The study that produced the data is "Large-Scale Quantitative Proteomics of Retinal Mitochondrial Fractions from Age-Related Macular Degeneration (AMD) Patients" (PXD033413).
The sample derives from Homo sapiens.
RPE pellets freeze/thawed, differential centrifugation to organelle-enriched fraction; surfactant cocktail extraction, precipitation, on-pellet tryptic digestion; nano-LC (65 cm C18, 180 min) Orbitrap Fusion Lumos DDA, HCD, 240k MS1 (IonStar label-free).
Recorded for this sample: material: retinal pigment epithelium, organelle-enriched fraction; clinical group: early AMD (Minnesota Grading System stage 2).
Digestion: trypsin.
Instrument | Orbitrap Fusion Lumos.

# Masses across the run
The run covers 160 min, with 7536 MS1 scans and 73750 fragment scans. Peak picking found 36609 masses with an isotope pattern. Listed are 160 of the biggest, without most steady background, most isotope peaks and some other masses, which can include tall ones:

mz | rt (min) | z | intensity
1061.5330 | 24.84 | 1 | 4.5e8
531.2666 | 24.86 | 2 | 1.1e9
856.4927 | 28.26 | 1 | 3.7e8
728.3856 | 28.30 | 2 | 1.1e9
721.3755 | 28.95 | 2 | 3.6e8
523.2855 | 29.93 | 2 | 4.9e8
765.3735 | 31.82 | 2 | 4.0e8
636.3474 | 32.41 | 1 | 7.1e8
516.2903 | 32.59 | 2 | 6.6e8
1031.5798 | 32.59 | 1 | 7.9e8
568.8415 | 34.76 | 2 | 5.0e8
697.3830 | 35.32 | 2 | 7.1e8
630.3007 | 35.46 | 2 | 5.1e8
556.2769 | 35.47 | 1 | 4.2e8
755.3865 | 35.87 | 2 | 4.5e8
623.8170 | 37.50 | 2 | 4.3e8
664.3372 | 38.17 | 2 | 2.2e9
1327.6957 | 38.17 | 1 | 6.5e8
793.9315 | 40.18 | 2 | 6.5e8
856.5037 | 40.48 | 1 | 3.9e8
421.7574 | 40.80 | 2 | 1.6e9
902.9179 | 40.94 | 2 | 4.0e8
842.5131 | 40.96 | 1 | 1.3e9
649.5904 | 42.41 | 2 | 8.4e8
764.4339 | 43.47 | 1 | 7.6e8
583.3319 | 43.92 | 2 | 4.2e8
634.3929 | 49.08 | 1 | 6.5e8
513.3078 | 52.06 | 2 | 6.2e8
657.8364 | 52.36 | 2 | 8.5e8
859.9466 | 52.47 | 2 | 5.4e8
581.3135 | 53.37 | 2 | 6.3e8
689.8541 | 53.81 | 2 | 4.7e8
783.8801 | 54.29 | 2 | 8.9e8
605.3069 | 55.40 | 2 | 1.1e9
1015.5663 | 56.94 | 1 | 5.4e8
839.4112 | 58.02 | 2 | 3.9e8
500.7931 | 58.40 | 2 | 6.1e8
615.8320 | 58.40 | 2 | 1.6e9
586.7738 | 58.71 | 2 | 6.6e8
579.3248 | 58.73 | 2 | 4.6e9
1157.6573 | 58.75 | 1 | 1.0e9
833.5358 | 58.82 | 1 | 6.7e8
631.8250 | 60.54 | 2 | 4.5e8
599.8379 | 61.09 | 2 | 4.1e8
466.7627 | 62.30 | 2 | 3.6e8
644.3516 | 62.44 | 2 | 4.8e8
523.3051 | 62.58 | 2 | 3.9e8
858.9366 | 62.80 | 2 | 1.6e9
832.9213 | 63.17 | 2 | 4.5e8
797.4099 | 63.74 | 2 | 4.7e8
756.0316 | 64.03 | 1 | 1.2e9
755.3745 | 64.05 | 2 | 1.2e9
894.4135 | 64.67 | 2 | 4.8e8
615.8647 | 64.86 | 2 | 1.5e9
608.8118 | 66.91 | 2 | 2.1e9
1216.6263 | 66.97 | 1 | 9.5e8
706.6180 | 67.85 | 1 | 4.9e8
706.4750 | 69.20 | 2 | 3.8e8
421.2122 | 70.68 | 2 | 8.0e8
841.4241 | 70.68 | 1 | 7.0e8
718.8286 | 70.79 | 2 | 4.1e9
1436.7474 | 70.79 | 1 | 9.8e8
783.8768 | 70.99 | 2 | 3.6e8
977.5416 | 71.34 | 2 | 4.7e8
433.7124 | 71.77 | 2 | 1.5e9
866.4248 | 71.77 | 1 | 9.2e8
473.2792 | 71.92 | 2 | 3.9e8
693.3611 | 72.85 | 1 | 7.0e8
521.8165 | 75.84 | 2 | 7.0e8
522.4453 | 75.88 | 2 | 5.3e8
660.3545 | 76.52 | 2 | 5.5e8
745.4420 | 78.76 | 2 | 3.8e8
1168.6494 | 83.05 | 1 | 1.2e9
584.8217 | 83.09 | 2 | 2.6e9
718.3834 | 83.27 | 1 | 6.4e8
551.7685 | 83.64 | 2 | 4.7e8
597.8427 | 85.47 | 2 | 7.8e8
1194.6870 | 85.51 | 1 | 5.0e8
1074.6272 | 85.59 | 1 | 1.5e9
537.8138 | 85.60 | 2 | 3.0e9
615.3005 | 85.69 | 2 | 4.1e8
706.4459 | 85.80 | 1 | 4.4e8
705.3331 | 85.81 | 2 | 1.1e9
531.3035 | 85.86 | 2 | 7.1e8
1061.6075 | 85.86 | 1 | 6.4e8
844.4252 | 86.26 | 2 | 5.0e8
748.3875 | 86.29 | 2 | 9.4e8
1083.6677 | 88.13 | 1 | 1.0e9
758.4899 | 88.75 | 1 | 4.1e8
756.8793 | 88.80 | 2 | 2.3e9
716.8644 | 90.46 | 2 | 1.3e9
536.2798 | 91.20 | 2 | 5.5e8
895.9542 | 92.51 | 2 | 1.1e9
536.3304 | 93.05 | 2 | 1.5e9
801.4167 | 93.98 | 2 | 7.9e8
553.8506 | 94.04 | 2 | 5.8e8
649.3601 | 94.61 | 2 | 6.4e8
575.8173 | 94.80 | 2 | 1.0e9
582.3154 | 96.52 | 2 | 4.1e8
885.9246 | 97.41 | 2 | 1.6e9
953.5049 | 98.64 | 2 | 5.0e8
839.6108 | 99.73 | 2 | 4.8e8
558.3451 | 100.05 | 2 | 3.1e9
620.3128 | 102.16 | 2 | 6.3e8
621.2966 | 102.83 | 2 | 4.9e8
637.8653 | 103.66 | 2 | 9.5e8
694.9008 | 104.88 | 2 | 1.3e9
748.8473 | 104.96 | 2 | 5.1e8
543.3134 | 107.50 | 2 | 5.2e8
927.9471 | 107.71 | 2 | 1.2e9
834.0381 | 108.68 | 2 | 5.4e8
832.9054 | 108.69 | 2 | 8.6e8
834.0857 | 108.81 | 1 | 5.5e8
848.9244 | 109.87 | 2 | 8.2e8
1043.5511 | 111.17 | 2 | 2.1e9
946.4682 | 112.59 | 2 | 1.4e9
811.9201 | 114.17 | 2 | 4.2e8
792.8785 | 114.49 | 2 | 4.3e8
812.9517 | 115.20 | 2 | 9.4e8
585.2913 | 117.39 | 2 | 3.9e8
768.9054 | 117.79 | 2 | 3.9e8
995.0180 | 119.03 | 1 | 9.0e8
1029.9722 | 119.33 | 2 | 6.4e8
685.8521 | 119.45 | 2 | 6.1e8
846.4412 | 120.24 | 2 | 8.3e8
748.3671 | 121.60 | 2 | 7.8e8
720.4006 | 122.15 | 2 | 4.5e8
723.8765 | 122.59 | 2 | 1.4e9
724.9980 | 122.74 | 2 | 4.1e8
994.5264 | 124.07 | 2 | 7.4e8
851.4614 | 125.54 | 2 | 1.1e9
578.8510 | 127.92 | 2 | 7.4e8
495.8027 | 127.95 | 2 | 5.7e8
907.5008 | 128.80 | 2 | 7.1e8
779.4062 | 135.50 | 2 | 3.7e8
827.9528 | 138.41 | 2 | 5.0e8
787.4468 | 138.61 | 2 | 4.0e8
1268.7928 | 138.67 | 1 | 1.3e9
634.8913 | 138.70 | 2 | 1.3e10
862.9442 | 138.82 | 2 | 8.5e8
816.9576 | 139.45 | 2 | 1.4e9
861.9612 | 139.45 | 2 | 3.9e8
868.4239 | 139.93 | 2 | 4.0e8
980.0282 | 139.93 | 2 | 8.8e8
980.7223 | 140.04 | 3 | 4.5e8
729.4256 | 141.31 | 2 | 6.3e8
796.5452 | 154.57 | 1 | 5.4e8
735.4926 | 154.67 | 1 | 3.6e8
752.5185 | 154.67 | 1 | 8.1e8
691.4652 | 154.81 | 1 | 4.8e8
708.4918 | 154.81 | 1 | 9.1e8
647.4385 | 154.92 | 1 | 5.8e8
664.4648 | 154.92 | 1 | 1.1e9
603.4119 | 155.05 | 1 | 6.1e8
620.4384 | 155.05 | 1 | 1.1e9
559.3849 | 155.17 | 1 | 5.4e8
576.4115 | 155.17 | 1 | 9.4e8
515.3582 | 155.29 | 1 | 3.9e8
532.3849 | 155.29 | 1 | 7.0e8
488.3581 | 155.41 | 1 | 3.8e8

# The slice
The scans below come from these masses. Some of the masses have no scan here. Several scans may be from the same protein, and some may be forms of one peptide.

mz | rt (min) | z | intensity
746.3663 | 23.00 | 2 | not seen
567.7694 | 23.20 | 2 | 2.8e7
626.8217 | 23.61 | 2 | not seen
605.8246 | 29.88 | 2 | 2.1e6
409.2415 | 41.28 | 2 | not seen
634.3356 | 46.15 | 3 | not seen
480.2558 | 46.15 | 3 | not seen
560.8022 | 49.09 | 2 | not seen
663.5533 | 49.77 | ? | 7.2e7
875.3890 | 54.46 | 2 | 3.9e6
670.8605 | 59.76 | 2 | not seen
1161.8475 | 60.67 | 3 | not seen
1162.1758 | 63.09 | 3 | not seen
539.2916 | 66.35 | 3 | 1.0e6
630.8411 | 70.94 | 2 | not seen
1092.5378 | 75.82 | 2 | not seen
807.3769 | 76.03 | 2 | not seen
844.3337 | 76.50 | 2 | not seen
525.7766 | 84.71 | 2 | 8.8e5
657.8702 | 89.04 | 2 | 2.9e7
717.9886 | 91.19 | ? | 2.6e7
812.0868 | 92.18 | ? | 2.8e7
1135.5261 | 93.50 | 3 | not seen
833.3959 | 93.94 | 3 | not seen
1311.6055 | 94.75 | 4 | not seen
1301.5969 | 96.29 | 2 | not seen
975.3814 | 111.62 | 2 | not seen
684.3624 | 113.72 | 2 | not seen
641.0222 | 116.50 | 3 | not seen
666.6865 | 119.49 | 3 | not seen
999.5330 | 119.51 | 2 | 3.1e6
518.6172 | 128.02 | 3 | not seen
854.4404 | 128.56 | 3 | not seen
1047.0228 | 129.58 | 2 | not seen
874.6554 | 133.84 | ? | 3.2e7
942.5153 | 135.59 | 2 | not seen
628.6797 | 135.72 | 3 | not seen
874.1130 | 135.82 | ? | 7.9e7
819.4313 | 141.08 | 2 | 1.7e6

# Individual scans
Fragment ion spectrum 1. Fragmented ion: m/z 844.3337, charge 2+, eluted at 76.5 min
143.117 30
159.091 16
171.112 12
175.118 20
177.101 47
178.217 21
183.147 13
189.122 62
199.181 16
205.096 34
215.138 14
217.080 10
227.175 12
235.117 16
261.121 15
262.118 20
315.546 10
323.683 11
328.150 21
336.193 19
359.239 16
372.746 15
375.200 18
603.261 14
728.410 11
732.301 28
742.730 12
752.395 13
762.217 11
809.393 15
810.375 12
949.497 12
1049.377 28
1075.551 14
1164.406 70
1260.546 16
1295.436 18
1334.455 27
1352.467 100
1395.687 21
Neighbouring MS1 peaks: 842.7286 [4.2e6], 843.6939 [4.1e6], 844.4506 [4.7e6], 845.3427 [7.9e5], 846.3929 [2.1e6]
Likeliest peptide: KEESEESDDDMGFGL
Est. probability: 99%
Source protein: Large ribosomal subunit protein P2 (RPLP2, P05387) (or a close relative)
Annotation:
m/z 189.122: y2+
m/z 336.193: y3+
m/z 603.261: b5+
m/z 732.301: b6+
m/z 1049.377: b9+
m/z 1164.406: b10+
m/z 1295.436: b11+
m/z 1352.467: b12+
m/z 171.112: y2-H2O+
m/z 375.200: y4-H2O+
m/z 1334.455: b12-H2O+
m/z 177.101: int GF-CO
m/z 205.096: int GF
m/z 217.080: int ES
m/z 262.118: int GFG

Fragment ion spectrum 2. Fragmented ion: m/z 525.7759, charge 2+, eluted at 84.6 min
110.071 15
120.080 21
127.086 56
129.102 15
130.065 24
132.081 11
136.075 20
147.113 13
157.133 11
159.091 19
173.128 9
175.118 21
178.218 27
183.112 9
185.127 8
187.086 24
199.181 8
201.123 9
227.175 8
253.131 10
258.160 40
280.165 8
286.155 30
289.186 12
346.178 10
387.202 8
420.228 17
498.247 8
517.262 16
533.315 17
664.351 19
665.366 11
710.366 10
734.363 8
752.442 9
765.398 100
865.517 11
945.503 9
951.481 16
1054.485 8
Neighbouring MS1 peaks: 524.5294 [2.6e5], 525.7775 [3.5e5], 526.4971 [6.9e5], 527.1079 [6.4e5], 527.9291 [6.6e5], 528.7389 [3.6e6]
Likeliest peptide: VWTMLMAAK
Est. probability: 99%
Source protein: Kinesin-like protein KIF3A (KIF3A, Q9Y496)
Annotation:
m/z 147.113: y1+
m/z 289.186: y3+
m/z 420.228: y4+
m/z 533.315: y5+
m/z 664.351: y6+
m/z 765.398: y7+
m/z 951.481: y8+
m/z 286.155: b2+
m/z 387.202: b3+
m/z 129.102: y1-H2O+
m/z 201.123: y2-NH3+
m/z 258.160: a2+
m/z 517.262: precursor-NH3++
m/z 346.178: int TML
m/z 159.091: immonium W

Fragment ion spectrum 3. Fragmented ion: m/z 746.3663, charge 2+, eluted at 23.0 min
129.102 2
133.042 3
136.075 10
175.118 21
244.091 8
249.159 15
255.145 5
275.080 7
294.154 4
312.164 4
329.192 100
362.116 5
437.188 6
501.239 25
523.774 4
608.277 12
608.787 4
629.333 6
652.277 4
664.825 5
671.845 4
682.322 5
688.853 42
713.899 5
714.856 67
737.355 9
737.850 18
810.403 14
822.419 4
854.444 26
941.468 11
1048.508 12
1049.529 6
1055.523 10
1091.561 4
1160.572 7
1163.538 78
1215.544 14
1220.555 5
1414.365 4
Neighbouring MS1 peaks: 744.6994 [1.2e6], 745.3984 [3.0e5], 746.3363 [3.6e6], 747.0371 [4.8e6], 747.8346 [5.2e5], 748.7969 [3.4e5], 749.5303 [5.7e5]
Likeliest peptide: N(deam)GAAGGPRPAPTDGPR
Est. probability: 90%
Source protein: Ceramide synthase 4 (CERS4, Q9HA82)
Annotation:
m/z 175.118: y1+
m/z 329.192: y3+
m/z 810.403: y8+
m/z 688.853: y15++
m/z 244.091: b3+
m/z 682.322: b8+
m/z 1048.508: b12+
m/z 1163.538: b13+
m/z 1220.555: b14+
m/z 255.145: y2-NH3+
m/z 312.164: y3-NH3+
m/z 523.774: y10-NH3++
m/z 1160.572: y12-NH3+
m/z 737.355: precursor-H2O++
m/z 737.850: precursor-NH3++

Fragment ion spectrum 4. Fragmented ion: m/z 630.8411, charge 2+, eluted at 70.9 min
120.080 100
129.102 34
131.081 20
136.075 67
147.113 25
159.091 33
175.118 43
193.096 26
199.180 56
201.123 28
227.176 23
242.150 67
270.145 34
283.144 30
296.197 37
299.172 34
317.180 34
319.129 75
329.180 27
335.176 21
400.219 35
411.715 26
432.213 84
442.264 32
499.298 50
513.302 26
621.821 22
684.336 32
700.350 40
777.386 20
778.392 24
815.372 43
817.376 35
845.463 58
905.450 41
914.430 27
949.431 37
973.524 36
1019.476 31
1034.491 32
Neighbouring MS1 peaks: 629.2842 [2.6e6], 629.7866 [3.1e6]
Likeliest peptide: STVQFHILGMK
Est. probability: 99%
Source protein: RING finger and CHY zinc finger domain-containing protein 1 (RCHY1, Q96PM5)
Annotation:
m/z 147.113: y1+
m/z 335.176: y3+
m/z 845.463: y7+
m/z 973.524: y8+
m/z 700.350: b6+
m/z 129.102: y1-H2O+
m/z 270.145: b3-H2O+
m/z 329.180: int TVQ
m/z 120.080: immonium F

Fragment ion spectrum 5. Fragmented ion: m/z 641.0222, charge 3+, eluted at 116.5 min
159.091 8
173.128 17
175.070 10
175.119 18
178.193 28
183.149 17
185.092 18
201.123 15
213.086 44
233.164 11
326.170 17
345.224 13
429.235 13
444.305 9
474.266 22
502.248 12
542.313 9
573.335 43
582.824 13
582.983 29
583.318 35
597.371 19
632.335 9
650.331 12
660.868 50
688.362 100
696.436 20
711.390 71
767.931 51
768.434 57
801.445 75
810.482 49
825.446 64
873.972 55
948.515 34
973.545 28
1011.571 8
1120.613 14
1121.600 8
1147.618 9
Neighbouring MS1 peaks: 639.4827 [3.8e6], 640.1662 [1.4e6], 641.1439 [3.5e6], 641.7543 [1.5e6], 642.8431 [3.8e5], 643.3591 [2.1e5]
Likeliest peptide: KQIVAGVNYFLDVELGR
Est. probability: 99%
Source protein: Cystatin-C (CST3, P01034)
Annotation:
m/z 175.119: y1+
m/z 345.224: y3+
m/z 474.266: y4+
m/z 573.335: y5+
m/z 688.362: y6+
m/z 801.445: y7+
m/z 948.515: y8+
m/z 597.371: b6+
m/z 696.436: b7+
m/z 810.482: b8+
m/z 973.545: b9+
m/z 1120.613: b10+
m/z 873.972: b16++

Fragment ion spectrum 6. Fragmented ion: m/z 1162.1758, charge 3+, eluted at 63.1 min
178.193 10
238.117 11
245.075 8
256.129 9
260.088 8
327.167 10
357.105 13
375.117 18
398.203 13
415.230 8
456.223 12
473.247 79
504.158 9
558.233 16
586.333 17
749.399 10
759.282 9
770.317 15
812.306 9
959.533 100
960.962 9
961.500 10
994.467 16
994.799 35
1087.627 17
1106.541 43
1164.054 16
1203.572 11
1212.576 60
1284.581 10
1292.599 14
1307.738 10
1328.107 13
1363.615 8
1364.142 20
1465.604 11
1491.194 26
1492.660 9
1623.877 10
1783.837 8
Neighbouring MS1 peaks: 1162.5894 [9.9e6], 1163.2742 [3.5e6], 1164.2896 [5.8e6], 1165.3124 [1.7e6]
Likeliest peptide: DGSDEPGTAAC(cam)PN(deam)GSFHC(cam)TNTGYKPLYIPSNR
Est. probability: 98%
Source protein: Glucosidase 2 subunit beta (PRKCSH, P14314)
Annotation:
m/z 473.247: y4+
m/z 586.333: y5+
m/z 749.399: y6+
m/z 959.533: y8+
m/z 1087.627: y9+
m/z 1623.877: y14+
m/z 960.962: y16++
m/z 1106.541: y19++
m/z 1164.054: y20++
m/z 1212.576: y21++
m/z 1292.599: y22++
m/z 1328.107: y23++
m/z 1363.615: y24++
m/z 1491.194: y27++
m/z 260.088: b3+
m/z 375.117: b4+
m/z 504.158: b5+
m/z 759.282: b8+
m/z 456.223: y4-NH3+
m/z 1203.572: y21-H2O++
m/z 357.105: b4-H2O+
m/z 812.306: b9-H2O+
m/z 238.117: int PGT-H2O
m/z 245.075: int DE
m/z 256.129: int PGT
m/z 327.167: int PGTA
m/z 398.203: int PGTAA
m/z 558.233: int PGTAAC(cam)

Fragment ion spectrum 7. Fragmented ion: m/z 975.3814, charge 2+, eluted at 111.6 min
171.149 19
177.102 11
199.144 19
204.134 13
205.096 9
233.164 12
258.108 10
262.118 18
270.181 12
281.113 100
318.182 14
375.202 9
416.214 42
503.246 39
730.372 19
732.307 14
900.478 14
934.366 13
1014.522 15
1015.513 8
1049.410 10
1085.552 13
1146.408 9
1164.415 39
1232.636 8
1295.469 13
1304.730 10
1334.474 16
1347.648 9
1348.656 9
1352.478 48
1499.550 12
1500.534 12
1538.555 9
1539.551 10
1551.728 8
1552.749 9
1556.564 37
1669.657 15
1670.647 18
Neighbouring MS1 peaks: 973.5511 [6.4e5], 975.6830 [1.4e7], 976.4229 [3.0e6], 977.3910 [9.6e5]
Compared with scan 1, this peptide measures about 262.10 Da heavier. Recurring here: that scan's b6+, b10+ and b12+.
Likeliest peptide: KEESEESDDDMGFGLFD
Est. probability: 99%
Source protein: Large ribosomal subunit protein P2 (RPLP2, P05387) (or a close relative)
Annotation:
m/z 281.113: y2+
m/z 732.307: b6+
m/z 934.366: b8+
m/z 1049.410: b9+
m/z 1164.415: b10+
m/z 1295.469: b11+
m/z 1352.478: b12+
m/z 1499.550: b13+
m/z 1556.564: b14+
m/z 1669.657: b15+
m/z 1146.408: b10-H2O+
m/z 1334.474: b12-H2O+
m/z 1538.555: b14-H2O+
m/z 1539.551: b14-NH3+
m/z 177.102: int GF-CO
m/z 205.096: int GF
m/z 262.118: int GFG
m/z 318.182: int FGL
m/z 375.202: int GFGL
m/z 1670.647: b15+ isotope

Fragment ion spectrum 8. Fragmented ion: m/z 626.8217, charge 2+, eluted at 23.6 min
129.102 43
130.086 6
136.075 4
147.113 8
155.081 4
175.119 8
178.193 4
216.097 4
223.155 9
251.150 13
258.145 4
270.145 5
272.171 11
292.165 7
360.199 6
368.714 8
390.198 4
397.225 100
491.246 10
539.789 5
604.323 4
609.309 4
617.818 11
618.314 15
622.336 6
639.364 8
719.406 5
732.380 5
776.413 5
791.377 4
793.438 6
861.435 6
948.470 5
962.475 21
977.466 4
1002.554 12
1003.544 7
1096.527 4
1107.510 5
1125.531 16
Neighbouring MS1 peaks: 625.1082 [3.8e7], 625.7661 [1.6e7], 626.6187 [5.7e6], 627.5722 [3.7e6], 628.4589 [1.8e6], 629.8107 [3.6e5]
Likeliest peptide: SSLGDGPPGGRPR
Est. probability: 99%
Source protein: Myosin-14 (MYH14, Q7Z406)
Annotation:
m/z 175.119: y1+
m/z 272.171: y2+
m/z 639.364: y6+
m/z 368.714: y7++
m/z 793.438: y8+
m/z 397.225: y8++
m/z 539.789: y11++
m/z 491.246: b11++
m/z 622.336: y6-NH3+
m/z 719.406: y7-NH3+
m/z 360.199: y7-NH3++
m/z 776.413: y8-NH3+
m/z 948.470: y10-NH3+
m/z 270.145: b3-H2O+
m/z 617.818: precursor-H2O++
m/z 618.314: precursor-NH3++
m/z 155.081: int GP
m/z 258.145: int SLG

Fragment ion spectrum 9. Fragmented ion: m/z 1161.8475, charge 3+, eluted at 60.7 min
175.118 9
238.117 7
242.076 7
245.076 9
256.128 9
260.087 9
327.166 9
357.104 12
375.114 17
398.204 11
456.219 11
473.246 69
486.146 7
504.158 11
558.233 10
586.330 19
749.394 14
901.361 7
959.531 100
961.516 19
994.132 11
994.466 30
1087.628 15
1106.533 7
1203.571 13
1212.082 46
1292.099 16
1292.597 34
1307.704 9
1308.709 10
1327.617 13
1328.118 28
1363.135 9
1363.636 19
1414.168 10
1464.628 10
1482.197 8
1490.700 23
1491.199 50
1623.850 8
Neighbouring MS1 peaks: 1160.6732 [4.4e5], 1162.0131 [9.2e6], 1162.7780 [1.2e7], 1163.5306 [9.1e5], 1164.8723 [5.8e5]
Against scan 6, this peptide measures about 0.98 Da lighter. Recurring here: scan 6's b5+, y4+, y5+, y6+, y8+, y9+, y14+ and y19++. Shifted by that mass, divided by the ion's charge: that scan's y21++ to 1212.082, y22++ to 1292.099, y23++ to 1327.617, y24++ to 1363.135, y27++ to 1490.700.
Likeliest peptide: DGSDEPGTAAC(cam)PNGSFHC(cam)TNTGYKPLYIPSNR
Est. probability: 99%
Source protein: Glucosidase 2 subunit beta (PRKCSH, P14314)
Annotation:
m/z 175.118: y1+
m/z 473.246: y4+
m/z 586.330: y5+
m/z 749.394: y6+
m/z 959.531: y8+
m/z 1087.628: y9+
m/z 1307.704: y11+
m/z 1623.850: y14+
m/z 1106.533: y19++
m/z 1212.082: y21++
m/z 1292.099: y22++
m/z 1327.617: y23++
m/z 1363.135: y24++
m/z 1490.700: y27++
m/z 260.087: b3+
m/z 375.114: b4+
m/z 504.158: b5+
m/z 901.361: b10+
m/z 456.219: y4-NH3+
m/z 1203.571: y21-NH3++
m/z 242.076: b3-H2O+
m/z 357.104: b4-H2O+
m/z 486.146: b5-H2O+
m/z 238.117: int PGT-H2O
m/z 245.076: int DE
m/z 256.128: int PGT
m/z 327.166: int PGTA
m/z 398.204: int PGTAA
m/z 558.233: int PGTAAC(cam)
m/z 1292.597: y22++ isotope
m/z 1308.709: y11+ isotope
m/z 1328.118: y23++ isotope
m/z 1363.636: y24++ isotope
m/z 1491.199: y27++ isotope

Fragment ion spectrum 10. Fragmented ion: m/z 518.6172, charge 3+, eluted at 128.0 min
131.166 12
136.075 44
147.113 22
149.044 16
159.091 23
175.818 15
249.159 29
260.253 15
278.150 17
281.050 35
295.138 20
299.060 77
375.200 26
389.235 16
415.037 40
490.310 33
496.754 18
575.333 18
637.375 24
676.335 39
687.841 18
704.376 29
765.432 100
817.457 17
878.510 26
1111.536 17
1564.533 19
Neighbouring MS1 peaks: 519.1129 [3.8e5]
Likeliest peptide: LYSPSQIGAFVLMK
Est. probability: 90%
Source protein: Stress-70 protein, mitochondrial (HSPA9, P38646)
Annotation:
m/z 147.113: y1+
m/z 278.150: y2+
m/z 490.310: y4+
m/z 637.375: y5+
m/z 765.432: y7+
m/z 878.510: y8+
m/z 676.335: b6+
m/z 249.159: a2+
m/z 375.200: int GAFV
m/z 136.075: immonium Y

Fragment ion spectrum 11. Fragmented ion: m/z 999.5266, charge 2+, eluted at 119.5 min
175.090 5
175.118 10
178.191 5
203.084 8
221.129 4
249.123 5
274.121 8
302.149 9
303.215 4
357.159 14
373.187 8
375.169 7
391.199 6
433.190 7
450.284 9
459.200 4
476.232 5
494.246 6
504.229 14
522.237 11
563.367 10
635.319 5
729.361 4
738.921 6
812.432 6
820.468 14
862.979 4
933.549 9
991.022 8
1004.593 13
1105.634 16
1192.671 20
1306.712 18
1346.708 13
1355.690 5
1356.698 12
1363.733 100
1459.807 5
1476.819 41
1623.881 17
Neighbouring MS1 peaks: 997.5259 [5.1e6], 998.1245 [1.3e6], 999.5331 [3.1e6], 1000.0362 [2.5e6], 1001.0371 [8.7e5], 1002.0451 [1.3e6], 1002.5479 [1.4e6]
Likeliest peptide: MAATFIGNSTAIQELFKR
Est. probability: 99%
Source protein: Tubulin beta-4A chain (TUBB4A, P04350)
Annotation:
m/z 175.118: y1+
m/z 303.215: y2+
m/z 450.284: y3+
m/z 563.367: y4+
m/z 820.468: y6+
m/z 933.549: y7+
m/z 1004.593: y8+
m/z 1105.634: y9+
m/z 1192.671: y10+
m/z 1306.712: y11+
m/z 1363.733: y12+
m/z 1476.819: y13+
m/z 738.921: y13++
m/z 1623.881: y14+
m/z 812.432: y14++
m/z 862.979: y15++
m/z 203.084: b2+
m/z 274.121: b3+
m/z 375.169: b4+
m/z 522.237: b5+
m/z 635.319: b6+
m/z 1346.708: y12-NH3+
m/z 1459.807: y13-NH3+
m/z 357.159: b4-H2O+
m/z 504.229: b5-H2O+
m/z 175.090: a2+
m/z 494.246: a5+
m/z 991.022: precursor-NH3++
m/z 221.129: int TF-CO
m/z 249.123: int TF
m/z 391.199: int AATF

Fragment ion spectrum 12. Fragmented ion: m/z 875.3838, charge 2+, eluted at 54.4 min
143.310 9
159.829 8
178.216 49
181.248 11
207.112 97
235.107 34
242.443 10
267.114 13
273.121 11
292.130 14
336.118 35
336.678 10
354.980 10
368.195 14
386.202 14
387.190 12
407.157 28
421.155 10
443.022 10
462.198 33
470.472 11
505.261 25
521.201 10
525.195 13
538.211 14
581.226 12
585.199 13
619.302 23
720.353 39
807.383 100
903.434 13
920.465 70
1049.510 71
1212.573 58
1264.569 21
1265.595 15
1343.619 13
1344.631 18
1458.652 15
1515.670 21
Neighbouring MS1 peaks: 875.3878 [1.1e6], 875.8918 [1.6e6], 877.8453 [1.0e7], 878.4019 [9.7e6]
Likeliest peptide: AYGDMYELSTNTQEK
Est. probability: 99%
Source protein: Regulator of microtubule dynamics protein 2 (RMDN2, Q96LZ7)
Annotation:
m/z 505.261: y4+
m/z 619.302: y5+
m/z 720.353: y6+
m/z 807.383: y7+
m/z 920.465: y8+
m/z 1049.510: y9+
m/z 1212.573: y10+
m/z 1343.619: y11+
m/z 1458.652: y12+
m/z 1515.670: y13+
m/z 235.107: b2+
m/z 292.130: b3+
m/z 407.157: b4+
m/z 386.202: y3-H2O+
m/z 387.190: y3-NH3+
m/z 903.434: y8-NH3+
m/z 207.112: a2+
m/z 336.118: int YGD
m/z 1344.631: y11+ isotope

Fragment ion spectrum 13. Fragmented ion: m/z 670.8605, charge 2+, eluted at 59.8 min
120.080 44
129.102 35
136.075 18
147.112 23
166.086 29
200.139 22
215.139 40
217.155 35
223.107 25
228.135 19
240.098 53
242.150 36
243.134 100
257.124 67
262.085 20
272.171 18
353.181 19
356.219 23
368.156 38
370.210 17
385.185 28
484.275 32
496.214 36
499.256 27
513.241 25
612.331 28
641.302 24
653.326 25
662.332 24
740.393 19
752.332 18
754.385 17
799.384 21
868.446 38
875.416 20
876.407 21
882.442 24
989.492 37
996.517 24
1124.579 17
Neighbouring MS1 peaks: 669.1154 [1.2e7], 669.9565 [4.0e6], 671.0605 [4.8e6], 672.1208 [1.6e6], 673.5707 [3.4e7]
Likeliest peptide: LELQQQQQQVV
Est. probability: 99%
Source protein: Transmembrane and coiled-coil domains protein 2 (TMCC2, O75069)
Annotation:
m/z 217.155: y2+
m/z 243.134: b2+
m/z 356.219: b3+
m/z 484.275: b4+
m/z 612.331: b5+
m/z 740.393: b6+
m/z 868.446: b7+
m/z 996.517: b8+
m/z 1124.579: b9+
m/z 215.139: a2+
m/z 370.210: int LQQ
m/z 385.185: int QQQ
m/z 513.241: int QQQQ

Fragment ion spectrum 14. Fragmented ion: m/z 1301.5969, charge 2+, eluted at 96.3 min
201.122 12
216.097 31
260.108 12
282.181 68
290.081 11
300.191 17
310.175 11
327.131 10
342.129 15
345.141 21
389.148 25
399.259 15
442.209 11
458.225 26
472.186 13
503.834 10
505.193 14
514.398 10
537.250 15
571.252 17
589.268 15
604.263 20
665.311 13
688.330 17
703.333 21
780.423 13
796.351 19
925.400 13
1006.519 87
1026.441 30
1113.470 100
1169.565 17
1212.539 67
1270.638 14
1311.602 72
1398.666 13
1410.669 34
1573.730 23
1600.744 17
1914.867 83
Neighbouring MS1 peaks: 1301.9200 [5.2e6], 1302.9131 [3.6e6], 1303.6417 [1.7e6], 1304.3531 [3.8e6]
Likeliest peptide: VTVVC(cam)EPEDYVVVSTEMQSSESK
Est. probability: 99%
Source protein: Bifunctional purine biosynthesis protein ATIC (ATIC, P31939)
Annotation:
m/z 537.250: y5+
m/z 665.311: y6+
m/z 796.351: y7+
m/z 925.400: y8+
m/z 1026.441: y9+
m/z 1113.470: y10+
m/z 1212.539: y11+
m/z 1311.602: y12+
m/z 1410.669: y13+
m/z 1573.730: y14+
m/z 1914.867: y17+
m/z 201.122: b2+
m/z 300.191: b3+
m/z 399.259: b4+
m/z 688.330: b6+
m/z 282.181: b3-H2O+
m/z 216.097: int QS
m/z 260.108: int VC(cam)
m/z 290.081: int C(cam)E
m/z 342.129: int PED
m/z 389.148: int VC(cam)E
m/z 505.193: int PEDY
m/z 604.263: int PEDYV

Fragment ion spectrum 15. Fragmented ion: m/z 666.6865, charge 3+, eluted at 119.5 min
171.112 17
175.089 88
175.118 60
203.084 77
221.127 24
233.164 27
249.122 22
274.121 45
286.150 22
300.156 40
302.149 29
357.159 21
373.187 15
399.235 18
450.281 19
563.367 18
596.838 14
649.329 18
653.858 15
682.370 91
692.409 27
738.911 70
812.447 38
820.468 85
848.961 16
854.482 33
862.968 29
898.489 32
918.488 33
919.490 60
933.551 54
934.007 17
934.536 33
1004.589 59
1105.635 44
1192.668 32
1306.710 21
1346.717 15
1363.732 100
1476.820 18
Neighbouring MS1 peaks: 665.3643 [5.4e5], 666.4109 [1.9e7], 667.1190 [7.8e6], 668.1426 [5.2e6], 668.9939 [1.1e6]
The same neutral mass as scan 11, at another charge and at about the same time. Recurring here: scan 11's y9+, y10+, y11+, y12+, y13+, y13++, y14++ and y15++.
Likeliest peptide: MAATFIGNSTAIQELFKR
Est. probability: 99%
Source protein: Tubulin beta-4A chain (TUBB4A, P04350)
Annotation:
m/z 175.118: y1+
m/z 450.281: y3+
m/z 563.367: y4+
m/z 692.409: y5+
m/z 820.468: y6+
m/z 933.551: y7+
m/z 1004.589: y8+
m/z 1105.635: y9+
m/z 1192.668: y10+
m/z 596.838: y10++
m/z 1306.710: y11+
m/z 653.858: y11++
m/z 1363.732: y12+
m/z 682.370: y12++
m/z 1476.820: y13+
m/z 738.911: y13++
m/z 812.447: y14++
m/z 862.968: y15++
m/z 898.489: y16++
m/z 934.007: y17++
m/z 203.084: b2+
m/z 274.121: b3+
m/z 1346.717: y12-NH3+
m/z 357.159: b4-H2O+
m/z 175.089: a2+
m/z 171.112: int IG
m/z 221.127: int TF-CO
m/z 249.122: int TF

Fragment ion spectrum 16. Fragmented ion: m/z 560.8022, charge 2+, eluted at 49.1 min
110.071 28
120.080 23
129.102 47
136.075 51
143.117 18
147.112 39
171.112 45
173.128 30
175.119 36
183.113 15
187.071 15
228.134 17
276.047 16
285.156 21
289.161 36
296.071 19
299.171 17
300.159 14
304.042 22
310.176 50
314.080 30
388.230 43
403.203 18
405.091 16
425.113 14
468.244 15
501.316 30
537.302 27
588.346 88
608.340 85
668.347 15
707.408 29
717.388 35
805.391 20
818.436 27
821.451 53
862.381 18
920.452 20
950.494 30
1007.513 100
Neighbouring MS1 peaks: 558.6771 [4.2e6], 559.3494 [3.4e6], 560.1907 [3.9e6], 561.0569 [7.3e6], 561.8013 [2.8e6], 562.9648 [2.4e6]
Likeliest peptide: LGENVANIYK
Est. probability: 99%
Source protein: F-box only protein 7 (FBXO7, Q9Y3I1)
Annotation:
m/z 147.112: y1+
m/z 310.176: y2+
m/z 537.302: y4+
m/z 608.340: y5+
m/z 707.408: y6+
m/z 821.451: y7+
m/z 950.494: y8+
m/z 1007.513: y9+
m/z 171.112: b2+
m/z 300.159: b3+
m/z 129.102: y1-H2O+
m/z 143.117: a2+
m/z 187.071: int GE
m/z 228.134: int NI
m/z 285.156: int NVA
m/z 299.171: int ANI
m/z 136.075: immonium Y

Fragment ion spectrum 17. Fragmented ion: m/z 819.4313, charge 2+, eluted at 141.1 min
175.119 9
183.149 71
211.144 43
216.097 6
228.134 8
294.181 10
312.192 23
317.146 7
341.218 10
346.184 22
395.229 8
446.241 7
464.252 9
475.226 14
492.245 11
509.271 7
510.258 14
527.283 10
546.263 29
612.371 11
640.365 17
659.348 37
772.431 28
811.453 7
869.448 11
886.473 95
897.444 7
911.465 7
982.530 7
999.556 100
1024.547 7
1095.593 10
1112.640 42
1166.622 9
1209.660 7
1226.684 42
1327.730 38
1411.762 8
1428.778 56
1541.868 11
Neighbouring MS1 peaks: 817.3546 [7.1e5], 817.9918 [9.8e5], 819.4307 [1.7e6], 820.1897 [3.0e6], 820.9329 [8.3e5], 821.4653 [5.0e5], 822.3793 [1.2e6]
Likeliest peptide: SAELAAALLSIYMER
Est. probability: 90%
Source protein: Extended synaptotagmin-1 (ESYT1, Q9BSJ8)
Annotation:
m/z 175.119: y1+
m/z 911.465: y7+
m/z 1024.547: y8+
m/z 1095.593: y9+
m/z 1166.622: y10+

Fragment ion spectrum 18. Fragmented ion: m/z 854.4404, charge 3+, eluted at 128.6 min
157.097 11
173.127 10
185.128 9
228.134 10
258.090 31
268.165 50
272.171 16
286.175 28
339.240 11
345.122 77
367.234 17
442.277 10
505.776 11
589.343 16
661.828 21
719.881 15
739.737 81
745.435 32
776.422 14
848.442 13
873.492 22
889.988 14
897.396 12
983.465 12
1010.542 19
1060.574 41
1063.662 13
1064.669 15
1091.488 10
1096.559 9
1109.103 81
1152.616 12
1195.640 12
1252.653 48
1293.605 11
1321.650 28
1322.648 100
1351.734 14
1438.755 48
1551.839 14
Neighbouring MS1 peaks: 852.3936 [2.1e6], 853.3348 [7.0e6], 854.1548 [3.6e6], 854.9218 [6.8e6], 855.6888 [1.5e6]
Likeliest peptide: C(cam)PSPPMINLISVGGQHQGVFGLPR
Est. probability: 99%
Source protein: Palmitoyl-protein thioesterase 1 (PPT1, P50897)
Annotation:
m/z 272.171: y2+
m/z 442.277: y4+
m/z 589.343: y5+
m/z 745.435: y7+
m/z 873.492: y8+
m/z 505.776: y9++
m/z 1195.640: y11+
m/z 1252.653: y12+
m/z 1351.734: y13+
m/z 1438.755: y14+
m/z 719.881: y14++
m/z 1551.839: y15+
m/z 776.422: y15++
m/z 889.988: y17++
m/z 1060.574: y20++
m/z 1109.103: y21++
m/z 739.737: y21+++
m/z 1152.616: y22++
m/z 258.090: b2+
m/z 345.122: b3+
m/z 897.396: b8+
m/z 848.442: precursor-H2O+++
m/z 157.097: int VG
m/z 228.134: int IN
m/z 268.165: int GLP

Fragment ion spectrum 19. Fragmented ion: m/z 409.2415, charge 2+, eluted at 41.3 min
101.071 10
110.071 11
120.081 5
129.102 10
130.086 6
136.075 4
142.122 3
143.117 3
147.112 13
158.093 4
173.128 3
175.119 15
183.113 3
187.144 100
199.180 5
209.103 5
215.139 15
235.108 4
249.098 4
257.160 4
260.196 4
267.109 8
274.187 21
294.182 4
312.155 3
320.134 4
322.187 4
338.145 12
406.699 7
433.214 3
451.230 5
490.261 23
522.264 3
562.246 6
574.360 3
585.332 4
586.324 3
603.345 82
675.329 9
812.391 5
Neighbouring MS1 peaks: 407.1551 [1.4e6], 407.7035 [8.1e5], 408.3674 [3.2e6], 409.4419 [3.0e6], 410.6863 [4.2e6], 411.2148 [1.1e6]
Likeliest peptide: TILSEVR
Est. probability: 98%
Source protein: Protein O-mannosyl-transferase 1 (POMT1, Q9Y6A1)
Annotation:
m/z 175.119: y1+
m/z 274.187: y2+
m/z 490.261: y4+
m/z 603.345: y5+
m/z 215.139: b2+
m/z 158.093: y1-NH3+
m/z 257.160: y2-NH3+
m/z 585.332: y5-H2O+
m/z 586.324: y5-NH3+
m/z 187.144: a2+

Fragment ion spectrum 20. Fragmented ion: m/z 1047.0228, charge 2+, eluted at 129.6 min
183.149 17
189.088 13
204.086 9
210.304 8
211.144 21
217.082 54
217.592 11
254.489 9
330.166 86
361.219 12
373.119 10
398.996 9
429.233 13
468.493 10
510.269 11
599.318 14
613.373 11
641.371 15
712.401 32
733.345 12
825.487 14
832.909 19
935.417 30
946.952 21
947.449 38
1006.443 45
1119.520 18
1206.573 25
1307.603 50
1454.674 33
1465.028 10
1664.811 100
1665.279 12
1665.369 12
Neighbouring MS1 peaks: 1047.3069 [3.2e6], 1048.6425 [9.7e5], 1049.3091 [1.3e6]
Likeliest peptide: SEIVPLFTSLASDEQDSVR
Est. probability: 99%
Source protein: Serine/threonine-protein phosphatase 2A 65 kDa regulatory subunit A beta isoform (PPP2R1B, P30154)
Annotation:
m/z 361.219: y3+
m/z 733.345: y6+
m/z 1006.443: y9+
m/z 1119.520: y10+
m/z 1307.603: y12+
m/z 1454.674: y13+
m/z 1664.811: y15+
m/z 832.909: y15++
m/z 217.082: b2+
m/z 330.166: b3+
m/z 429.233: b4+
m/z 189.088: a2+
m/z 183.149: int PL-CO
m/z 211.144: int PL

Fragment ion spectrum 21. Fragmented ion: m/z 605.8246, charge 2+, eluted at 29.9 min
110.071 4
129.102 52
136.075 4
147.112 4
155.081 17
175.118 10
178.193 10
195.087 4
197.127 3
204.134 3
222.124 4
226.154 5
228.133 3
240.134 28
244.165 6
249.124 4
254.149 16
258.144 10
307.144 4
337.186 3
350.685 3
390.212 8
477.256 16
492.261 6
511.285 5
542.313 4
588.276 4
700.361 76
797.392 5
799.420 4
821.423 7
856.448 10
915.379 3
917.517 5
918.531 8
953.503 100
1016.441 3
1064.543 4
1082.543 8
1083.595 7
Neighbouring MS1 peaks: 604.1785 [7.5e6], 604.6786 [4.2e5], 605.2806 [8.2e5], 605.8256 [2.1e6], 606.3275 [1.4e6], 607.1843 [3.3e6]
Likeliest peptide: KEPGVPGELER
Est. probability: 99%
Source protein: Myosin-14 (MYH14, Q7Z406)
Annotation:
m/z 175.118: y1+
m/z 700.361: y6+
m/z 350.685: y6++
m/z 799.420: y7+
m/z 856.448: y8+
m/z 953.503: y9+
m/z 477.256: y9++
m/z 1082.543: y10+
m/z 258.144: b2+
m/z 511.285: b5+
m/z 1064.543: y10-H2O+
m/z 240.134: b2-H2O+
m/z 337.186: b3-H2O+
m/z 155.081: int PG
m/z 197.127: int VP
m/z 254.149: int PGV

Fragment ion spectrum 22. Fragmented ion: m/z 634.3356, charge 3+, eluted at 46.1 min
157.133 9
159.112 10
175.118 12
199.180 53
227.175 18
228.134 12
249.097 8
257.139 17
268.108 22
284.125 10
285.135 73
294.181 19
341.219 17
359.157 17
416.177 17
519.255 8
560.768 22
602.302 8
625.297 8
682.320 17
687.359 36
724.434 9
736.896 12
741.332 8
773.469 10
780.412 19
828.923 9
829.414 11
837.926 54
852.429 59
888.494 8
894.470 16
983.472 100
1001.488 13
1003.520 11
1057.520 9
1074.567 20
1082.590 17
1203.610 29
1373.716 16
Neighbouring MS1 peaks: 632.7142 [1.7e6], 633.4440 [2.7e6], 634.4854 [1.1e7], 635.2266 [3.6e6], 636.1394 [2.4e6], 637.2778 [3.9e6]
Likeliest peptide: unidentified

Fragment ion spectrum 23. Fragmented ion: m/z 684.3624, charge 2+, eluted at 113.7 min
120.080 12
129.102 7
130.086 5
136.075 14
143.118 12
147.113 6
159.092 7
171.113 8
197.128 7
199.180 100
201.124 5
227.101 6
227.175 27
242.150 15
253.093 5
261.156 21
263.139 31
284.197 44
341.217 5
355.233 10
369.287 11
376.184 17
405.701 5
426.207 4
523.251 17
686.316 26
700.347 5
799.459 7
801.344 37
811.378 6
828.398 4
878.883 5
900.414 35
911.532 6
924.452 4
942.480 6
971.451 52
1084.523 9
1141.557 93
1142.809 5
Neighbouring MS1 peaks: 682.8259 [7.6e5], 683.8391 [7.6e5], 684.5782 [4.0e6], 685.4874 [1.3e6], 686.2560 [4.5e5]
Likeliest peptide: LIGLAVDYFDGGK
Est. probability: 99%
Source protein: Lysophospholipid acyltransferase 5 (LPCAT3, Q6P1A2)
Annotation:
m/z 147.113: y1+
m/z 261.156: y3+
m/z 376.184: y4+
m/z 523.251: y5+
m/z 686.316: y6+
m/z 801.344: y7+
m/z 900.414: y8+
m/z 971.451: y9+
m/z 1084.523: y10+
m/z 1141.557: y11+
m/z 227.175: b2+
m/z 284.197: b3+
m/z 129.102: y1-H2O+
m/z 130.086: y1-NH3+
m/z 199.180: a2+
m/z 143.118: int IG-CO
m/z 171.113: int IG
m/z 242.150: int GLA
m/z 341.217: int GLAV
m/z 355.233: int IGLA
m/z 120.080: immonium F
m/z 136.075: immonium Y

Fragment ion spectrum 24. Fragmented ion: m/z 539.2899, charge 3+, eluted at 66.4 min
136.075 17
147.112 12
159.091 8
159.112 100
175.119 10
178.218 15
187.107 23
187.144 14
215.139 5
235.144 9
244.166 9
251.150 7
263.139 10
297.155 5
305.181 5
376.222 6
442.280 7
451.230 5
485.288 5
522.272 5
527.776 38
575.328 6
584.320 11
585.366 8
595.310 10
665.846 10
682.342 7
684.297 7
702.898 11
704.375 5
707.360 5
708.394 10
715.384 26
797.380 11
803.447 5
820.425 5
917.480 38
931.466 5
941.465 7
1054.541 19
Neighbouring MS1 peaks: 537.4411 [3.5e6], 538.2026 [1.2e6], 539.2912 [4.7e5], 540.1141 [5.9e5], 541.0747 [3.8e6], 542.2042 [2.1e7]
Likeliest peptide: SVVYIHGGGWALASAK
Est. probability: 99%
Source protein: Neutral cholesterol ester hydrolase 1 (NCEH1, Q6PIU2)
Annotation:
m/z 147.112: y1+
m/z 305.181: y3+
m/z 376.222: y4+
m/z 803.447: y8+
m/z 917.480: y10+
m/z 1054.541: y11+
m/z 527.776: y11++
m/z 584.320: y12++
m/z 665.846: y13++
m/z 715.384: y14++
m/z 187.107: b2+
m/z 159.112: a2+
m/z 235.144: int VY-CO
m/z 251.150: int IH
m/z 263.139: int VY
m/z 136.075: immonium Y
m/z 159.091: immonium W

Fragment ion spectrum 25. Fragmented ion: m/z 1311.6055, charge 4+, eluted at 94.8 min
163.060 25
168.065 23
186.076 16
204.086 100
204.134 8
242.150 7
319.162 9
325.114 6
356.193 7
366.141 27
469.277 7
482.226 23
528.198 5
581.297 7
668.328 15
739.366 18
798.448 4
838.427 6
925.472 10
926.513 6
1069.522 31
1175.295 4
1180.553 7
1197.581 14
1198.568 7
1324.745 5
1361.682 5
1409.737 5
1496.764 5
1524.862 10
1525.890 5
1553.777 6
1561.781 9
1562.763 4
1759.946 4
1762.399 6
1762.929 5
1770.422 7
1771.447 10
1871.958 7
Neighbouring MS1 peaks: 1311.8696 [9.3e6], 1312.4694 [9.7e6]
Likeliest peptide: IQNILSEKPTVTTVYANN(HexNAc2Hex8)GSVLQGSSVASVYDGK selected as M+1
Est. probability: 90%
Source protein: Serum paraoxonase/arylesterase 2 (PON2, Q15165)
Annotation:
m/z 204.134: y2+
m/z 319.162: y3+
m/z 482.226: y4+
m/z 581.297: y5+
m/z 668.328: y6+
m/z 739.366: y7+
m/z 838.427: y8+
m/z 925.472: y9+
m/z 1069.522: y11+
m/z 1197.581: y12+
m/z 1409.737: y14+
m/z 1496.764: y15+
m/z 1553.777: y16+
m/z 242.150: b2+
m/z 356.193: b3+
m/z 469.277: b4+
m/z 798.448: b7+
m/z 1324.745: b12+
m/z 1524.862: b14+
m/z 1180.553: y12-NH3+
m/z 168.065: ox HexNAc-2H2O
m/z 186.076: ox HexNAc-H2O
m/z 204.086: ox HexNAc
m/z 366.141: ox HexHexNAc
m/z 528.198: ox Hex2HexNAc
m/z 1770.422: Y0++
m/z 1871.958: Y1++

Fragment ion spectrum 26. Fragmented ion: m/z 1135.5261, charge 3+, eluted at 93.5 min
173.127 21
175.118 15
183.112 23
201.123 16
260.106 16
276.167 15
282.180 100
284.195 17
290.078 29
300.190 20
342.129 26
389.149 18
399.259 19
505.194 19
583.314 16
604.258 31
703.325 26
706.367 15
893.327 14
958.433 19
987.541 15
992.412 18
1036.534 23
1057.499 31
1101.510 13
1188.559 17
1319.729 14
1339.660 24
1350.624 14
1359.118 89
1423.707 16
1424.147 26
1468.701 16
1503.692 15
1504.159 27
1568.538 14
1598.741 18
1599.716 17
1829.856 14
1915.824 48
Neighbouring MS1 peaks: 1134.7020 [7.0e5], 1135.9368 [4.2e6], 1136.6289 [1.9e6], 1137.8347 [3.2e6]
Relative to scan 14, the neutral mass is about 802.38 Da heavier. Shared peaks include scan 14's b2+, b3+ and b4+. Shifted by that mass: that scan's y7+ to 1598.741 (y14+ here), y10+ to 1915.824 (y17+ here).
Likeliest peptide: VTVVC(cam)EPEDYVVVSTEMQSSESKDTSLETR
Est. probability: 90%
Source protein: Bifunctional purine biosynthesis protein ATIC (ATIC, P31939)
Annotation:
m/z 175.118: y1+
m/z 276.167: y2+
m/z 706.367: y6+
m/z 1036.534: y9+
m/z 1339.660: y12+
m/z 1598.741: y14+
m/z 1915.824: y17+
m/z 958.433: y17++
m/z 1057.499: y19++
m/z 1188.559: y21++
m/z 1359.118: y24++
m/z 1503.692: y26++
m/z 201.123: b2+
m/z 300.190: b3+
m/z 399.259: b4+
m/z 1350.624: y24-NH3++
m/z 183.112: b2-H2O+
m/z 282.180: b3-H2O+
m/z 173.127: a2+
m/z 260.106: int VC(cam)
m/z 342.129: int PED
m/z 389.149: int VC(cam)E
m/z 505.194: int PEDY
m/z 604.258: int PEDYV
m/z 703.325: int PEDYVV

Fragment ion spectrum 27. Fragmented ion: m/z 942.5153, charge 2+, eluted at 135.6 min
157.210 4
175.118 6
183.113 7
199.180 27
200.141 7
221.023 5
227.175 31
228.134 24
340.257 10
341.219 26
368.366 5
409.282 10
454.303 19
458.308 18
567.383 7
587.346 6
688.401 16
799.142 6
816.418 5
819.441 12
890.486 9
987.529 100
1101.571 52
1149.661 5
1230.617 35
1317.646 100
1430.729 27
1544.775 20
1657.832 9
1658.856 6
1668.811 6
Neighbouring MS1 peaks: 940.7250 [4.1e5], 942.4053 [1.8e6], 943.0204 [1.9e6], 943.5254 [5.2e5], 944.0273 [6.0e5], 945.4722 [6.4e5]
Likeliest peptide: LLLNLSENPAMTEGLLR
Est. probability: 99%
Source protein: Armadillo repeat-containing protein 10 (ARMC10, Q8N2F6)
Annotation:
m/z 175.118: y1+
m/z 458.308: y4+
m/z 587.346: y5+
m/z 688.401: y6+
m/z 819.441: y7+
m/z 890.486: y8+
m/z 987.529: y9+
m/z 1101.571: y10+
m/z 1230.617: y11+
m/z 1317.646: y12+
m/z 1430.729: y13+
m/z 1544.775: y14+
m/z 1657.832: y15+
m/z 227.175: b2+
m/z 340.257: b3+
m/z 454.303: b4+
m/z 567.383: b5+
m/z 199.180: a2+
m/z 200.141: int LN-CO
m/z 228.134: int LN
m/z 341.219: int LLN

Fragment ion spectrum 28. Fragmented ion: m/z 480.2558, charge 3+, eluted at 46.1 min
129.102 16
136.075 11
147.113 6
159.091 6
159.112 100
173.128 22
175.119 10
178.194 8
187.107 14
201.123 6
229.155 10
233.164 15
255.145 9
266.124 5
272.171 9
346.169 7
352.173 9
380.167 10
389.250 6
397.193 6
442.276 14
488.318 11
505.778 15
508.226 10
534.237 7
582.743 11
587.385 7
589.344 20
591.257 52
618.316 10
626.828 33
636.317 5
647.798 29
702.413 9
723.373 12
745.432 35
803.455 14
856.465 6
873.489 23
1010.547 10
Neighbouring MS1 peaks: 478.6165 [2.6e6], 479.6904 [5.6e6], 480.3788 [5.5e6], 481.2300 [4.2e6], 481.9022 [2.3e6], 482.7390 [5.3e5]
Compared with scan 18, the neutral mass is about 1122.55 Da lighter. Recurring here: scan 18's y2+, y4+, y5+, y7+, y8+ and y9++.
Likeliest peptide: SVGGQHQGVFGLPR
Est. probability: 99%
Source protein: Palmitoyl-protein thioesterase 1 (PPT1, P50897)
Annotation:
m/z 175.119: y1+
m/z 272.171: y2+
m/z 442.276: y4+
m/z 589.344: y5+
m/z 745.432: y7+
m/z 873.489: y8+
m/z 1010.547: y9+
m/z 505.778: y9++
m/z 626.828: y12++
m/z 187.107: b2+
m/z 255.145: y2-NH3+
m/z 856.465: y8-NH3+
m/z 618.316: y12-NH3++
m/z 159.112: a2+
m/z 266.124: int QH
m/z 380.167: int GGQH

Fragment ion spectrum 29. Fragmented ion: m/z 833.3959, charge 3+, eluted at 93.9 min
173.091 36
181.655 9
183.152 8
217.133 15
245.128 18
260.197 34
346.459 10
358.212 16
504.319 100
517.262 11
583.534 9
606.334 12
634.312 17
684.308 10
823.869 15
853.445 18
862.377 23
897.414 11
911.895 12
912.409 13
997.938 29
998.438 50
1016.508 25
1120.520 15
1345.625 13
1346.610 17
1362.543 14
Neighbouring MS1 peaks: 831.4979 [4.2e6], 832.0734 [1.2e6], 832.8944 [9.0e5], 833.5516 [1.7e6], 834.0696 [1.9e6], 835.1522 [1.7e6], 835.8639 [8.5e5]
Likeliest peptide: TAVGPAHFYATNDHYFSDPFLK
Est. probability: 90%
Source protein: Serum paraoxonase/arylesterase 2 (PON2, Q15165)
Annotation:
m/z 260.197: y2+
m/z 504.319: y4+
m/z 853.445: y7+
m/z 1016.508: y8+
m/z 173.091: b2+
m/z 1345.625: b13+
m/z 997.938: b18++
m/z 217.133: int PF-CO
m/z 245.128: int PF
m/z 358.212: int PFL
m/z 998.438: b18++ isotope

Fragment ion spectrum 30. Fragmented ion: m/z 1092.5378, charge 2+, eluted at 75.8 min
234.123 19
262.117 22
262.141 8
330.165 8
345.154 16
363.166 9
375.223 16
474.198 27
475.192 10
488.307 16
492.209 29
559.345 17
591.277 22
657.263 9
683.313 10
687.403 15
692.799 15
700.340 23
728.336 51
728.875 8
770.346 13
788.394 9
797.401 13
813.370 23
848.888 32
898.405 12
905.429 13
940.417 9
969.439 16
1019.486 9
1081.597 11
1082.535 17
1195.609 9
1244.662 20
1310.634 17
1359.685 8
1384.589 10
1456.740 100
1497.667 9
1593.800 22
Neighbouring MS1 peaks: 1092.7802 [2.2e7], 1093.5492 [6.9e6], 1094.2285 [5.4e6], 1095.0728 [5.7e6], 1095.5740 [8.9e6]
Likeliest peptide: NFTEVHPDYGSHIQALLDK
Est. probability: 99%
Source protein: Catalase (CAT, P04040)
Annotation:
m/z 262.141: y2+
m/z 375.223: y3+
m/z 488.307: y4+
m/z 559.345: y5+
m/z 687.403: y6+
m/z 1081.597: y10+
m/z 1244.662: y11+
m/z 1359.685: y12+
m/z 1456.740: y13+
m/z 728.875: y13++
m/z 1593.800: y14+
m/z 797.401: y14++
m/z 262.117: b2+
m/z 363.166: b3+
m/z 492.209: b4+
m/z 591.277: b5+
m/z 728.336: b6+
m/z 940.417: b8+
m/z 1384.589: b12+
m/z 692.799: b12++
m/z 1497.667: b13+
m/z 813.370: b14++
m/z 848.888: b15++
m/z 905.429: b16++
m/z 1019.486: b18++
m/z 788.394: y14-H2O++
m/z 345.154: b3-H2O+
m/z 474.198: b4-H2O+
m/z 234.123: a2+
m/z 700.340: a6+
m/z 330.165: int TEV
m/z 657.263: int PDYGSH

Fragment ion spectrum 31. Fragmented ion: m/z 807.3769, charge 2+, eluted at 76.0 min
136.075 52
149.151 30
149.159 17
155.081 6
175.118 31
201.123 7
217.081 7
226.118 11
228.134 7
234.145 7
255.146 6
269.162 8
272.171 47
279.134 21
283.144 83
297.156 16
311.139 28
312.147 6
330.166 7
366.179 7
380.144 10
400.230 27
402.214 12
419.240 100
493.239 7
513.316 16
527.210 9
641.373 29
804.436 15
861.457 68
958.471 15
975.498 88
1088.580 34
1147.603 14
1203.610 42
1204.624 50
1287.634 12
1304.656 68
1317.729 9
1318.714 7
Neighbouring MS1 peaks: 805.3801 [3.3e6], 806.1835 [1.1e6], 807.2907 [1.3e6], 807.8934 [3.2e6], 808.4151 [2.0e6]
Likeliest peptide: unknown
Part of the spectrum fits: FYTDLNGYQIQPR (2+), giving y1+ 175.118, y2+ 272.171, b2+ 311.139, y3+ 400.230, y4+ 513.316, b4+ 527.210, y5+ 641.373, y6+ 804.436, y7+ 861.457, y8+ 975.498, y9+ 1088.580, y10+ 1203.610, y11+ 1304.656

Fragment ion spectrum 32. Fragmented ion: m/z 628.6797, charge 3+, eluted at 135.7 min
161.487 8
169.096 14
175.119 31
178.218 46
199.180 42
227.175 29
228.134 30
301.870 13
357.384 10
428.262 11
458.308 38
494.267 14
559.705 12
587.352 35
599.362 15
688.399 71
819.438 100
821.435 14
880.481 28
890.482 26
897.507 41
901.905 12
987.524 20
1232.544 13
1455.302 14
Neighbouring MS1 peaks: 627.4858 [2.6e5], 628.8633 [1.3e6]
The same neutral mass as scan 27, at another charge and at about the same time. Shared peaks include that scan's b2+, y1+, y4+, y5+, y6+, y7+, y8+ and y9+.
Likeliest peptide: LLLNLSENPAMTEGLLR
Est. probability: 99%
Source protein: Armadillo repeat-containing protein 10 (ARMC10, Q8N2F6)
Annotation:
m/z 175.119: y1+
m/z 458.308: y4+
m/z 587.352: y5+
m/z 688.399: y6+
m/z 819.438: y7+
m/z 890.482: y8+
m/z 987.524: y9+
m/z 494.267: y9++
m/z 227.175: b2+
m/z 897.507: b8+
m/z 880.481: b8-NH3+
m/z 199.180: a2+
m/z 169.096: int PA
m/z 228.134: int LN

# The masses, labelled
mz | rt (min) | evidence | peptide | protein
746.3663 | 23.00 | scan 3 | N(deam)GAAGGPRPAPTDGPR | CERS4
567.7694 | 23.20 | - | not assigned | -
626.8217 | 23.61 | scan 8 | SSLGDGPPGGRPR | MYH14
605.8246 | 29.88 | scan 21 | KEPGVPGELER | MYH14
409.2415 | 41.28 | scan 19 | TILSEVR | POMT1
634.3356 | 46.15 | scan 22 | not assigned | -
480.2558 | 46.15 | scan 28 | SVGGQHQGVFGLPR | PPT1
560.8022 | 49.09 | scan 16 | LGENVANIYK | FBXO7
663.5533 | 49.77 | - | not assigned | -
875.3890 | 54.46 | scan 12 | AYGDMYELSTNTQEK | RMDN2
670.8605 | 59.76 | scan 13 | LELQQQQQQVV | TMCC2
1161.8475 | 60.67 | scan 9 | DGSDEPGTAAC(cam)PNGSFHC(cam)TNTGYKPLYIPSNR | PRKCSH
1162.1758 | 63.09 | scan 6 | DGSDEPGTAAC(cam)PN(deam)GSFHC(cam)TNTGYKPLYIPSNR | PRKCSH
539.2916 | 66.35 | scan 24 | SVVYIHGGGWALASAK | NCEH1
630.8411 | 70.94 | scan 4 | STVQFHILGMK | RCHY1
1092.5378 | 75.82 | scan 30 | NFTEVHPDYGSHIQALLDK | CAT
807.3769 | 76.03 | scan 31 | not assigned | -
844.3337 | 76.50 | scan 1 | KEESEESDDDMGFGL | RPLP2 (or a close relative)
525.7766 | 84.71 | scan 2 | VWTMLMAAK | KIF3A
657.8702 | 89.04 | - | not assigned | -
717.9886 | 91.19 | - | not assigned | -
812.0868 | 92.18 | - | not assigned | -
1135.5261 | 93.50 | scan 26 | VTVVC(cam)EPEDYVVVSTEMQSSESKDTSLETR | ATIC
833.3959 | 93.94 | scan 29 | TAVGPAHFYATNDHYFSDPFLK | PON2
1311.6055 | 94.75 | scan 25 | IQNILSEKPTVTTVYANN(HexNAc2Hex8)GSVLQGSSVASVYDGK selected as M+1 | PON2
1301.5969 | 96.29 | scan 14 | VTVVC(cam)EPEDYVVVSTEMQSSESK | ATIC
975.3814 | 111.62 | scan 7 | KEESEESDDDMGFGLFD | RPLP2 (or a close relative)
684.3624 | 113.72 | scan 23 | LIGLAVDYFDGGK | LPCAT3
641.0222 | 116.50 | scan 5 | KQIVAGVNYFLDVELGR | CST3
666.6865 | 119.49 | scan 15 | MAATFIGNSTAIQELFKR | TUBB4A
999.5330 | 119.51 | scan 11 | MAATFIGNSTAIQELFKR | TUBB4A
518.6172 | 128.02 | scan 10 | LYSPSQIGAFVLMK | HSPA9
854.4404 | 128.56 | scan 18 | C(cam)PSPPMINLISVGGQHQGVFGLPR | PPT1
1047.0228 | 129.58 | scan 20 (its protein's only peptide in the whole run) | SEIVPLFTSLASDEQDSVR | PPP2R1B (rests on one peptide)
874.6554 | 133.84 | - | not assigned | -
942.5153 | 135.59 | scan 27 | LLLNLSENPAMTEGLLR | ARMC10
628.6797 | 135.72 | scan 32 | LLLNLSENPAMTEGLLR | ARMC10
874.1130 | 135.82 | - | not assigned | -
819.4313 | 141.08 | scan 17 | SAELAAALLSIYMER | ESYT1

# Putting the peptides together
- Scans 1 and 7: 2 peptides of Large ribosomal subunit protein P2 (RPLP2, P05387). These scans cover residues 99-115 of its 115 residues. Each could also come from a close relative.
- Scans 8 and 21: 2 peptides of Myosin-14 (MYH14, Q7Z406). These scans cover residues 226-236 and 651-663 of its 1995 residues.
- Scans 14 and 26: 2 peptides of Bifunctional purine biosynthesis protein ATIC (ATIC, P31939). These scans cover residues 142-171 of its 592 residues.
- Scans 18 and 28: 2 peptides of Palmitoyl-protein thioesterase 1 (PPT1, P50897). These scans cover residues 128-151 of its 306 residues.
- Scans 25 and 29: 2 peptides of Serum paraoxonase/arylesterase 2 (PON2, Q15165). These scans cover residues 170-191 and 306-339 of its 354 residues.